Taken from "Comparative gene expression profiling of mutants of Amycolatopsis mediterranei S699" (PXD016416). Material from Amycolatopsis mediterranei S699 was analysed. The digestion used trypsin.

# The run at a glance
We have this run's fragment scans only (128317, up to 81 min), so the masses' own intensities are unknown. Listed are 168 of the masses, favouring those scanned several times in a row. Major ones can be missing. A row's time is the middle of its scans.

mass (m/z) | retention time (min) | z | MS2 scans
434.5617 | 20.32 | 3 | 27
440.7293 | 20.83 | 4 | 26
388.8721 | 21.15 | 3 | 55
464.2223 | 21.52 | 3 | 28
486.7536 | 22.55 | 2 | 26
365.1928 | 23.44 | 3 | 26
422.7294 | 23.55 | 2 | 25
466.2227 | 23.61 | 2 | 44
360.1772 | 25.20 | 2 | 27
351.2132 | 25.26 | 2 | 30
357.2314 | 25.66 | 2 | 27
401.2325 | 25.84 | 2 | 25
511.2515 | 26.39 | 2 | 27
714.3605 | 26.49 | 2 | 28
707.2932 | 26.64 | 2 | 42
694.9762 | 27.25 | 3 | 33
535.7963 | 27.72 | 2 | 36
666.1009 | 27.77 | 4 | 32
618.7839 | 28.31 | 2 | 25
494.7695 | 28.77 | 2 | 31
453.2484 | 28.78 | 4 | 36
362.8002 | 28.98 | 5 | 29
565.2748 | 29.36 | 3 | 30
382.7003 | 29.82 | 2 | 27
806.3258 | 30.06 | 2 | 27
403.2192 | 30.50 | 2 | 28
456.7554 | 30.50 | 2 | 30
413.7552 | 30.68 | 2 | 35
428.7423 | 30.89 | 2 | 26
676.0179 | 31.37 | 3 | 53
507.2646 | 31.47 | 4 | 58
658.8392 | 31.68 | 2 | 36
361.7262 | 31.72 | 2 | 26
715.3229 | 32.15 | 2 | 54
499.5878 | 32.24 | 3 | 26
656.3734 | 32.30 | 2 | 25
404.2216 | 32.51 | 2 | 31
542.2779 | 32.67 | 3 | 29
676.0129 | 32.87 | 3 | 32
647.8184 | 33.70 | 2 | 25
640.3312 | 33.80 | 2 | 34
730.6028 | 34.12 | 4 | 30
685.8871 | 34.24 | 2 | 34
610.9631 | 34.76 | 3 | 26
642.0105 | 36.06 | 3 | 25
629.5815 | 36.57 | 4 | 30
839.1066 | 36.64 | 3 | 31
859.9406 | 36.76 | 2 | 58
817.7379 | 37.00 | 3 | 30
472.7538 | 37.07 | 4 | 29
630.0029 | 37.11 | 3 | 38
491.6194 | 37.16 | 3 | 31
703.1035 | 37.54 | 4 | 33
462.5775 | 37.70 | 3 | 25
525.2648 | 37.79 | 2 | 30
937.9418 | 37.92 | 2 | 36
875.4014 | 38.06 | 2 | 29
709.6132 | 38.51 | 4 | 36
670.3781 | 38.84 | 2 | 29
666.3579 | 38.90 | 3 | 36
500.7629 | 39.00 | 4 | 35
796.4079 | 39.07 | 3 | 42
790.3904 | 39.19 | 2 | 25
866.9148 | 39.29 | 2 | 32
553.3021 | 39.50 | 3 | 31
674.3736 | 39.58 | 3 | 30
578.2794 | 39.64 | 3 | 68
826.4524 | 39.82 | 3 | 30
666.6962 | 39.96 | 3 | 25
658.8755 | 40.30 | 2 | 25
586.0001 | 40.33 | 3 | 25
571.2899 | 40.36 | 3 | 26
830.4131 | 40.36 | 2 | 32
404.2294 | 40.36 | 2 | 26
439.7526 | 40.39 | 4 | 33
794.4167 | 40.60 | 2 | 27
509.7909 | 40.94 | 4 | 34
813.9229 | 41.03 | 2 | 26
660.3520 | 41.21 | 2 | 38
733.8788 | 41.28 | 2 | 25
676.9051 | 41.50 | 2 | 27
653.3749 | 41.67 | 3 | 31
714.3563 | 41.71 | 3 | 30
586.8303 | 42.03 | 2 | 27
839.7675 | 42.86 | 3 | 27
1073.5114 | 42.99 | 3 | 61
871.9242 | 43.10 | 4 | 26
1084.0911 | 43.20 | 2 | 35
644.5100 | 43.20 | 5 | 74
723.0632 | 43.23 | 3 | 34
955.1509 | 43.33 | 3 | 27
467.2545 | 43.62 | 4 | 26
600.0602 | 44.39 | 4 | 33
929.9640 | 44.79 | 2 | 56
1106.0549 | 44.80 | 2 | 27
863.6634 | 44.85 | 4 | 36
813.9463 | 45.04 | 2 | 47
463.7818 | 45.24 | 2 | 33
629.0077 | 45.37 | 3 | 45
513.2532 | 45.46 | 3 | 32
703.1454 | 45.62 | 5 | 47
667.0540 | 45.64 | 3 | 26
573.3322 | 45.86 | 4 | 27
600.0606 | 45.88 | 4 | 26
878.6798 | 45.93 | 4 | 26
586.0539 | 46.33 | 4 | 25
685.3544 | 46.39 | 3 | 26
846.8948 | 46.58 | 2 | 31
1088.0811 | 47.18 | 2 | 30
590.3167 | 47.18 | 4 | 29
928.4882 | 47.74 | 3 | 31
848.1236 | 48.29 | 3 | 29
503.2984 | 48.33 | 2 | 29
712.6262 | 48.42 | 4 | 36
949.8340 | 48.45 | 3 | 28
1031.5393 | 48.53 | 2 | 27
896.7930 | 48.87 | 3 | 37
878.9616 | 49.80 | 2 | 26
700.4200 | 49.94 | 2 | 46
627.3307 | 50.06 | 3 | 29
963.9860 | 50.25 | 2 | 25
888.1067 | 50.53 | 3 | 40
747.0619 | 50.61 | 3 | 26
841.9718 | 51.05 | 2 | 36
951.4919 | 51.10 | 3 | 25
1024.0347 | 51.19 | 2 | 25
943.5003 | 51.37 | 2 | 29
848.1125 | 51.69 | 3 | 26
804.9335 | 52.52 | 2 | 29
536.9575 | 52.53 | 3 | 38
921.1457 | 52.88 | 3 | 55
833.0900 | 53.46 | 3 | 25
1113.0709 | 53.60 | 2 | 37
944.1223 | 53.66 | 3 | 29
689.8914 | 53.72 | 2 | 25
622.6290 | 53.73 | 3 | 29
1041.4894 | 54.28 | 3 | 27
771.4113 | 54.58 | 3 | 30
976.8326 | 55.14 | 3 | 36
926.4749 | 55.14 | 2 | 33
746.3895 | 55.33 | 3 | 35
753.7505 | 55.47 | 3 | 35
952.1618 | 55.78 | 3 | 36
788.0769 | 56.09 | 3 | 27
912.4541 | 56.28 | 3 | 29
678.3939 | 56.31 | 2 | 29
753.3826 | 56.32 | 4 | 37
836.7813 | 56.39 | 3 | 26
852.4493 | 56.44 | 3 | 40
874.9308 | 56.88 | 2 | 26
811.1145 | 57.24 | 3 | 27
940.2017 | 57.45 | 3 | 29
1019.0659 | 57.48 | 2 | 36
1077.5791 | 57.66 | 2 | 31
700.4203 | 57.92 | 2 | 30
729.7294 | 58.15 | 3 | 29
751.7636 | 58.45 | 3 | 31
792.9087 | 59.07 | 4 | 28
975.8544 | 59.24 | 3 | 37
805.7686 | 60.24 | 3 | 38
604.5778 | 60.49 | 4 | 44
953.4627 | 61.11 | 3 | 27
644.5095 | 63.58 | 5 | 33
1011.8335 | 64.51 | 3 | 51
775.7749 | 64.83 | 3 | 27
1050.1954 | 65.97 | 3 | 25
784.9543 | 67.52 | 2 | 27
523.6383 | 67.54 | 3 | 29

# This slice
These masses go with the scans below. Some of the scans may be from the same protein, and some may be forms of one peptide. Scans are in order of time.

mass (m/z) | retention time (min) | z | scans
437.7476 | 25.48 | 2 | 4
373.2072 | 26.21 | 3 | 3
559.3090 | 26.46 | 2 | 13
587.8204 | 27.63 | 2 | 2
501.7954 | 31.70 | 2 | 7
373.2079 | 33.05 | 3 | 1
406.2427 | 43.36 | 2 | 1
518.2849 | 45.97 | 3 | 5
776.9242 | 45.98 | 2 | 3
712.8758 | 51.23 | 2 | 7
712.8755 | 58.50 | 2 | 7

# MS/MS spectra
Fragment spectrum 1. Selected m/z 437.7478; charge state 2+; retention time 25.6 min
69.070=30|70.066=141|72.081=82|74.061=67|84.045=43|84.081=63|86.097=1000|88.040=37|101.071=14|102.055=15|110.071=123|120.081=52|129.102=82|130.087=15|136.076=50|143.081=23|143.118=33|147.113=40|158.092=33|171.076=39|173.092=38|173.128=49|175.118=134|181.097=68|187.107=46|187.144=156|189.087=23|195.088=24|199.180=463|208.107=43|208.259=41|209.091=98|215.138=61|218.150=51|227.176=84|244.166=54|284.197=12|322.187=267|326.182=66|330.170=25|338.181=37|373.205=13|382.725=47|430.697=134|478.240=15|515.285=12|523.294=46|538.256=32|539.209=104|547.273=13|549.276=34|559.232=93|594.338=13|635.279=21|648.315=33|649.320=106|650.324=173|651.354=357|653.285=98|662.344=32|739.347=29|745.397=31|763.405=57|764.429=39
ID: ILTAEEAK (highly likely)
Source protein: ATP-dependent Clp protease proteolytic subunit (clpP, A0A9R0UC39)
Ion assignments: 147.113: y(1); 218.150: y(2); 547.273: y(5); 648.315: y(6); 227.176: b(2); 129.102: y(1)-18; 130.087: y(1)-17; 330.170: y(3)-17; 199.180: a(2); 74.061: imm T; 84.045: imm E-18; 84.081: imm K-17; 86.097: imm L/I; 102.055: imm E

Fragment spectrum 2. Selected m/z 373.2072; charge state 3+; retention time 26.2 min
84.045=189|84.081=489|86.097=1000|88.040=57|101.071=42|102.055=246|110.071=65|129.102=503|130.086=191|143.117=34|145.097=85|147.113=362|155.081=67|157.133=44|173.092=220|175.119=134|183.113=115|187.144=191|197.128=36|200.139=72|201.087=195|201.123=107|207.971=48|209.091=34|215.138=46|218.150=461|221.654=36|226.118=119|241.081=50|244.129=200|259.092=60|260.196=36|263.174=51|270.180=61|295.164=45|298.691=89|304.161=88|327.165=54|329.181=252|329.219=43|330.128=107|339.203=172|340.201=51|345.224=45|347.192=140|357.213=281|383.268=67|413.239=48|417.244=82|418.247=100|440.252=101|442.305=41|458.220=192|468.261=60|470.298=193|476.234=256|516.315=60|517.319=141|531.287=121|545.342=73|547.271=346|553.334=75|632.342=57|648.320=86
Compared with scan 1, the neutral mass is about 243.12 Da heavier. The peaks in common include scan 1's y(1), y(2), y(5) and y(6). Moved by the same mass: that scan's b(2) to 470.298 (b(4) here).
ID: DKILTAEEAK (almost certain)
Source protein: ATP-dependent Clp protease proteolytic subunit (clpP, A0A9R0UC39)
Ion assignments: 147.113: y(1); 218.150: y(2); 347.192: y(3); 476.234: y(4); 547.271: y(5); 648.320: y(6); 244.129: b(2); 357.213: b(3); 470.298: b(4); 129.102: y(1)-18; 130.086: y(1)-17; 200.139: y(2)-18; 201.123: y(2)-17; 329.181: y(3)-18; 458.220: y(4)-18; 226.118: b(2)-18; 339.203: b(3)-18; 553.334: b(5)-18; 88.040: a(1); 329.219: a(3); 145.097: internal TA-28; 155.081: internal TA-18; 173.092: internal TA; 187.144: internal LT-28; 197.128: internal LT-18; 201.087: internal AE; 215.138: internal LT; 241.081: internal EE-18; 259.092: internal EE; 330.128: internal AEE; 84.045: imm E-18; 84.081: imm K-17; 86.097: imm L/I; 102.055: imm E

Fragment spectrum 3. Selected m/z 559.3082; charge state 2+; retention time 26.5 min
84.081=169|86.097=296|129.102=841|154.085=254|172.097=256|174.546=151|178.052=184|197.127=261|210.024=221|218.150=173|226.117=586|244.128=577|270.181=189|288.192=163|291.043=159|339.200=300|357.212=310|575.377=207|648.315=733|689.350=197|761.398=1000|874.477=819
The same neutral mass as scan 2, at another charge and at about the same time. Recurring here: that scan's b(2), b(3), y(2) and y(6).
ID: DKILTAEEAK (highly likely)
Source protein: ATP-dependent Clp protease proteolytic subunit (clpP, A0A9R0UC39)
Ion assignments: 218.150: y(2); 648.315: y(6); 761.398: y(7); 874.477: y(8); 244.128: b(2); 357.212: b(3); 129.102: y(1)-18; 226.117: b(2)-18; 339.200: b(3)-18; 84.081: imm K-17; 86.097: imm L/I

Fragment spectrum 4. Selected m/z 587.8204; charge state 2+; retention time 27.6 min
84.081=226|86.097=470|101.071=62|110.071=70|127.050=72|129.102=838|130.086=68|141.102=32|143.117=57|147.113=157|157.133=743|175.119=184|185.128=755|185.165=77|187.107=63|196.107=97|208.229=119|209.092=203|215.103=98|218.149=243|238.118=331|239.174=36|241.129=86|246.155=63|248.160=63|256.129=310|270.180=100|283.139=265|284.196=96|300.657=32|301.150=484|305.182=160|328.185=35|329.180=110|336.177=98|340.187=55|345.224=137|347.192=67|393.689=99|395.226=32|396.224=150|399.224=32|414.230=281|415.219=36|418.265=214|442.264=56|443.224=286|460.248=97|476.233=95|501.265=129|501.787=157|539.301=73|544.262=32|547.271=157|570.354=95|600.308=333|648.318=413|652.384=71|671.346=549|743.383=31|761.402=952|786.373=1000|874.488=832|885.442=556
ID: D(+57.02)KILTAEEAK (about even); alternatively (+57.02)-DKILTAEEAK (less likely)
The peaks do not settle the modification site.
Source protein: ATP-dependent Clp protease proteolytic subunit (clpP, A0A9R0UC39), if the peptide is right
Ion assignments under the best match: 147.113: y(1); 218.149: y(2); 347.192: y(3); 476.233: y(4); 547.271: y(5); 648.318: y(6); 761.402: y(7); 874.488: y(8); 301.150: b(2); 414.230: b(3); 129.102: y(1)-18; 130.086: y(1)-17; 329.180: y(3)-18; 283.139: b(2)-18; 396.224: b(3)-18; 415.219: internal LTAE; 84.081: imm K-17; 86.097: imm L/I

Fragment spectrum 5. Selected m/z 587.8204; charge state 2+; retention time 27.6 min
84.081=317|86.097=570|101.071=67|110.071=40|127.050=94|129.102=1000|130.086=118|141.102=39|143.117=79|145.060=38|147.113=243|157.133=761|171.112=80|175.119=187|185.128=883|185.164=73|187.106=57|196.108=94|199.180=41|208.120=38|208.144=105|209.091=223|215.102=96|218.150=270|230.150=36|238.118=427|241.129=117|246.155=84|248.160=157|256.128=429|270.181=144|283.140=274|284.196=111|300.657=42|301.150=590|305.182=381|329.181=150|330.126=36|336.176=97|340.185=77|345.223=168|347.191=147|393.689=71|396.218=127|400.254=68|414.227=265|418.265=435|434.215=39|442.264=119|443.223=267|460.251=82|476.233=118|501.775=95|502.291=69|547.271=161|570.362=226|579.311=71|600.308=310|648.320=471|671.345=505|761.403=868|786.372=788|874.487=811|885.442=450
ID: D(+57.02)KILTAEEAK (about even); alternatively (+57.02)-DKILTAEEAK (less likely); alternatively DK(+57.02)ILTAEEAK (less likely)
The peaks do not settle the modification site.
Source protein: ATP-dependent Clp protease proteolytic subunit (clpP, A0A9R0UC39), if the peptide is right
Ion assignments under the best match: 147.113: y(1); 218.150: y(2); 347.191: y(3); 476.233: y(4); 547.271: y(5); 648.320: y(6); 761.403: y(7); 874.487: y(8); 301.150: b(2); 129.102: y(1)-18; 130.086: y(1)-17; 329.181: y(3)-18; 283.140: b(2)-18; 145.060: a(1); 330.126: internal AEE; 84.081: imm K-17; 86.097: imm L/I

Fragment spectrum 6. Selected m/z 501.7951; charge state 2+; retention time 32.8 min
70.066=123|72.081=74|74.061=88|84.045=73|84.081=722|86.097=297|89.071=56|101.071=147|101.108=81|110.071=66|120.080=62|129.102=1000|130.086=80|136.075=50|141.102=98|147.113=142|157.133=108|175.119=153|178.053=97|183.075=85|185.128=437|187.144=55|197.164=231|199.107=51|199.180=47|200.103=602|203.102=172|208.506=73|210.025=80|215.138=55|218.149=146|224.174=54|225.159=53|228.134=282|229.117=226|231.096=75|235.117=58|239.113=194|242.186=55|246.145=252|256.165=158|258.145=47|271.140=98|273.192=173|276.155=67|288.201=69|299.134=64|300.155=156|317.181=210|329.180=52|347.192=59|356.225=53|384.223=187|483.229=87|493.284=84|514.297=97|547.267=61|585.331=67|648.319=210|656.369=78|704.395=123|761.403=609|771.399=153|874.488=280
Compared with scan 2, the neutral mass is about 115.02 Da lighter. The peaks in common include that scan's y(1), y(2), y(3), y(5) and y(6). Shifted by that mass: that scan's b(3) to 242.186 (b(2) here).
ID: KILTAEEAK (almost certain)
Source protein: ATP-dependent Clp protease proteolytic subunit (clpP, A0A9R0UC39)
Ion assignments: 147.113: y(1); 218.149: y(2); 347.192: y(3); 547.267: y(5); 648.319: y(6); 761.403: y(7); 874.488: y(8); 242.186: b(2); 129.102: y(1)-18; 130.086: y(1)-17; 329.180: y(3)-18; 224.174: b(2)-18; 225.159: b(2)-17; 101.108: a(1); 493.284: parent-17(2+); 74.061: imm T; 84.045: imm E-18; 84.081: imm K-17; 86.097: imm L/I

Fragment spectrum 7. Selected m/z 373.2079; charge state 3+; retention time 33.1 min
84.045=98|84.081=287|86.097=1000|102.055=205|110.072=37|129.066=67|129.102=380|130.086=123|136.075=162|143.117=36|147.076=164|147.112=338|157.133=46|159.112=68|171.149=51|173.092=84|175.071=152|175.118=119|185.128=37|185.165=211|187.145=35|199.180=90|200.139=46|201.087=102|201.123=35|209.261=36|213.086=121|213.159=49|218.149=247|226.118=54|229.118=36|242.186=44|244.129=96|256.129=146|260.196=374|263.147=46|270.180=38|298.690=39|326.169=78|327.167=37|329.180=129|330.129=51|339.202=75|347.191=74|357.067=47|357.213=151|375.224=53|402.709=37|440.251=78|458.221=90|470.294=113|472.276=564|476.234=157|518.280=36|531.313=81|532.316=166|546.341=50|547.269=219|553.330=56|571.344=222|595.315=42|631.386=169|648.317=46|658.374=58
Same neutral mass as scan 3, in a different charge state, but 7 min later. Shared peaks include that scan's b(2), b(3), y(2) and y(6).
ID: DKILTAEEAK (almost certain)
Source protein: ATP-dependent Clp protease proteolytic subunit (clpP, A0A9R0UC39)
Ion assignments: 147.112: y(1); 218.149: y(2); 347.191: y(3); 476.234: y(4); 547.269: y(5); 648.317: y(6); 244.129: b(2); 357.213: b(3); 470.294: b(4); 571.344: b(5); 129.102: y(1)-18; 130.086: y(1)-17; 200.139: y(2)-18; 201.123: y(2)-17; 329.180: y(3)-18; 458.221: y(4)-18; 226.118: b(2)-18; 339.202: b(3)-18; 553.330: b(5)-18; 330.129: internal AEE; 84.045: imm E-18; 84.081: imm K-17; 86.097: imm L/I; 102.055: imm E

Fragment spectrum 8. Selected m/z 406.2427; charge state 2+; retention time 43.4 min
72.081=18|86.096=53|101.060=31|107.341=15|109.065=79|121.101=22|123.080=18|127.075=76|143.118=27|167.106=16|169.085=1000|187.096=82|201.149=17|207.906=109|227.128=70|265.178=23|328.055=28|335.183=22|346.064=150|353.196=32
ID: not identified

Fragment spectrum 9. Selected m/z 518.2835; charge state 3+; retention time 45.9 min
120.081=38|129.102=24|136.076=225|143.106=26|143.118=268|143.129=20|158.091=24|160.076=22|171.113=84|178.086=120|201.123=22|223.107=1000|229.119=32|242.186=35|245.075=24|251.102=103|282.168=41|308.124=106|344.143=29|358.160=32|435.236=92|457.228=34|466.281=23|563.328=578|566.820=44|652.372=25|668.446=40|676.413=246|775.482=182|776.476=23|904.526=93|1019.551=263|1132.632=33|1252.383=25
ID: SYGIIDEVLPYRK (almost certain)
Source protein: ATP-dependent Clp protease proteolytic subunit (clpP, A0A9R0UC39)
Ion assignments: 466.281: y(3); 563.328: y(4); 282.168: y(4)(2+); 676.413: y(5); 775.482: y(6); 904.526: y(7); 1019.551: y(8); 1132.632: y(9); 566.820: y(9)(2+); 251.102: b(2); 308.124: b(3); 129.102: y(1)-18; 223.107: a(2); 143.118: internal GI-28; 171.113: internal GI; 201.123: internal ID-28; 229.119: internal ID; 245.075: internal DE; 344.143: internal DEV; 358.160: internal IDE; 457.228: internal IDEV; 136.076: imm Y

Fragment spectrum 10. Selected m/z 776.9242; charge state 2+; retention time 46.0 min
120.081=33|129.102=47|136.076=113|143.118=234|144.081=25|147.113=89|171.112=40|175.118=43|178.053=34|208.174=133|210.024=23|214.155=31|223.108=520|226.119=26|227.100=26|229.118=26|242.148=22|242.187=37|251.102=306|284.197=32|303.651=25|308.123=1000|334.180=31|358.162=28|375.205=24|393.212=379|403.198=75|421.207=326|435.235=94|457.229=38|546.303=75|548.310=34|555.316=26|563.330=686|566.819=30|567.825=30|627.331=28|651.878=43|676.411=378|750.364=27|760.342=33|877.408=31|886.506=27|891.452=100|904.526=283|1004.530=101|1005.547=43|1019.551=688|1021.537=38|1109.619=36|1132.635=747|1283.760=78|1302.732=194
The same neutral mass as scan 9, at another charge and at about the same time. The peaks in common include scan 9's b(2), b(3), y(4), y(5), y(7), y(8), y(9) and y(9)(2+).
ID: SYGIIDEVLPYRK (almost certain)
Source protein: ATP-dependent Clp protease proteolytic subunit (clpP, A0A9R0UC39)
Ion assignments: 147.113: y(1); 563.330: y(4); 676.411: y(5); 904.526: y(7); 1019.551: y(8); 1132.635: y(9); 566.819: y(9)(2+); 1302.732: y(11); 651.878: y(11)(2+); 251.102: b(2); 308.123: b(3); 421.207: b(4); 129.102: y(1)-18; 546.303: y(4)-17; 886.506: y(7)-18; 403.198: b(4)-18; 223.108: a(2); 393.212: a(4); 143.118: internal GI-28; 171.112: internal GI; 229.118: internal ID; 284.197: internal GII; 358.162: internal IDE; 457.229: internal IDEV; 136.076: imm Y

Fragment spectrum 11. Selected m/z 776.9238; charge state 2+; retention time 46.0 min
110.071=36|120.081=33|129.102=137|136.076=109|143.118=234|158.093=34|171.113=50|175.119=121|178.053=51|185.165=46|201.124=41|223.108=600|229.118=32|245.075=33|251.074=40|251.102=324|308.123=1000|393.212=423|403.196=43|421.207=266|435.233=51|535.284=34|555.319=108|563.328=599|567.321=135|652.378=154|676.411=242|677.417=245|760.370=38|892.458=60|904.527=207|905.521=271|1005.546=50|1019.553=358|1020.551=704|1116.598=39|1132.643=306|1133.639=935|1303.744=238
Same precursor as scan 10 and at about the same time. The peaks in common include that scan's b(2), b(3), b(4), y(4), y(5), y(7), y(8) and y(9).
ID: SYGIIDEVLPYRK (almost certain)
Source protein: ATP-dependent Clp protease proteolytic subunit (clpP, A0A9R0UC39)
Ion assignments: 563.328: y(4); 676.411: y(5); 904.527: y(7); 1019.553: y(8); 1132.643: y(9); 251.102: b(2); 308.123: b(3); 421.207: b(4); 129.102: y(1)-18; 403.196: b(4)-18; 223.108: a(2); 393.212: a(4); 143.118: internal GI-28; 171.113: internal GI; 201.124: internal ID-28; 229.118: internal ID; 245.075: internal DE; 136.076: imm Y

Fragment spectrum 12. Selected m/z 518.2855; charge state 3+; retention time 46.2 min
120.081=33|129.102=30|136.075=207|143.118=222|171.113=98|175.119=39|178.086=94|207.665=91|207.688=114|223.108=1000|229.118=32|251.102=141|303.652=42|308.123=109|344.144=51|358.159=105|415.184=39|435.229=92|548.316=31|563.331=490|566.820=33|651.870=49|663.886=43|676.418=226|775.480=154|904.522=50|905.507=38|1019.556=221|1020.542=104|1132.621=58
The same neutral mass as scan 10, at another charge and at about the same time. The peaks in common include that scan's b(3), y(4), y(5), y(7), y(8), y(9), y(9)(2+) and y(11)(2+).
ID: SYGIIDEVLPYRK (almost certain)
Source protein: ATP-dependent Clp protease proteolytic subunit (clpP, A0A9R0UC39)
Ion assignments: 563.331: y(4); 676.418: y(5); 775.480: y(6); 904.522: y(7); 1019.556: y(8); 1132.621: y(9); 566.820: y(9)(2+); 651.870: y(11)(2+); 251.102: b(2); 308.123: b(3); 129.102: y(1)-18; 223.108: a(2); 143.118: internal GI-28; 171.113: internal GI; 229.118: internal ID; 344.144: internal DEV; 358.159: internal IDE; 136.075: imm Y

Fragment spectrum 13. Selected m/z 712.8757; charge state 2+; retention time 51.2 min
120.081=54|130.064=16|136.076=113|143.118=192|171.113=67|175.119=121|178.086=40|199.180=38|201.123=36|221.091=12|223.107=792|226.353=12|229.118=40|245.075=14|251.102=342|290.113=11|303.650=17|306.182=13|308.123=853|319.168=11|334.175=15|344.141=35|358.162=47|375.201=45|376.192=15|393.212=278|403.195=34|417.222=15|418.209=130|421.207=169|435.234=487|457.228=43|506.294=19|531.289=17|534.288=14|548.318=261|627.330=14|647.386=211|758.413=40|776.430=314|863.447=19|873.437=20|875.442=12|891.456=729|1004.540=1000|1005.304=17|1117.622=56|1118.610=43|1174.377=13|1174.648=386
Relative to scan 9, the neutral mass is about 128.09 Da lighter. The peaks in common include scan 9's b(2) and b(3). Moved by the same mass: scan 9's y(4) to 435.234 (y(3) here), y(5) to 548.318 (y(4) here), y(6) to 647.386 (y(5) here), y(7) to 776.430 (y(6) here), y(8) to 891.456 (y(7) here).
ID: SYGIIDEVLPYR (almost certain)
Source protein: ATP-dependent Clp protease proteolytic subunit (clpP, A0A9R0UC39)
Ion assignments: 175.119: y(1); 435.234: y(3); 548.318: y(4); 647.386: y(5); 776.430: y(6); 891.456: y(7); 1004.540: y(8); 1117.622: y(9); 1174.648: y(10); 251.102: b(2); 308.123: b(3); 421.207: b(4); 534.288: b(5); 417.222: y(3)-18; 418.209: y(3)-17; 531.289: y(4)-17; 758.413: y(6)-18; 873.437: y(7)-18; 290.113: b(3)-18; 403.195: b(4)-18; 223.107: a(2); 393.212: a(4); 506.294: a(5); 143.118: internal GI-28; 171.113: internal GI; 201.123: internal ID-28; 221.091: internal YG; 229.118: internal ID; 245.075: internal DE; 334.175: internal YGI; 358.162: internal IDE; 457.228: internal IDEV; 136.076: imm Y

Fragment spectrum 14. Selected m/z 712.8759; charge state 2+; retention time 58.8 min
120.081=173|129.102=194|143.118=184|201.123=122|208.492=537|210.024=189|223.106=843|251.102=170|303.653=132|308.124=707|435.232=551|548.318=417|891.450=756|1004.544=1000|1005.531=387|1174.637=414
The same precursor as scan 13, but 8 min later. Shared peaks include scan 13's b(2), b(3), y(3), y(4), y(7), y(8) and y(10).
ID: SYGIIDEVLPYR (almost certain)
Source protein: ATP-dependent Clp protease proteolytic subunit (clpP, A0A9R0UC39)
Ion assignments: 435.232: y(3); 548.318: y(4); 891.450: y(7); 1004.544: y(8); 1174.637: y(10); 251.102: b(2); 308.124: b(3); 223.106: a(2)

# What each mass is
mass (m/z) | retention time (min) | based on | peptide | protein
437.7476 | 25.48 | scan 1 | ILTAEEAK | clpP
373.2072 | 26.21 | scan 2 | DKILTAEEAK | clpP
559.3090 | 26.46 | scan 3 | DKILTAEEAK | clpP
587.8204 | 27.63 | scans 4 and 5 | D(+57.02)KILTAEEAK (only a guess) | clpP, if the peptide is right
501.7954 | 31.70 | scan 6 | KILTAEEAK | clpP
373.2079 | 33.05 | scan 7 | DKILTAEEAK | clpP
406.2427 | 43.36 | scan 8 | not assigned | -
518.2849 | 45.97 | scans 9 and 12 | SYGIIDEVLPYRK | clpP
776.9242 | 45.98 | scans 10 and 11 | SYGIIDEVLPYRK | clpP
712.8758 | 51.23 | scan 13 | SYGIIDEVLPYR | clpP
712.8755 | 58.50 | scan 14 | SYGIIDEVLPYR | clpP

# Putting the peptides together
- Scans 1, 2, 3, 6, 7, 9, 10, 11, 12, 13 and 14: 5 peptides of ATP-dependent Clp protease proteolytic subunit (clpP, A0A9R0UC39). These scans cover residues 191-213 of its 217 residues. Scans 4 and 5 may belong here too.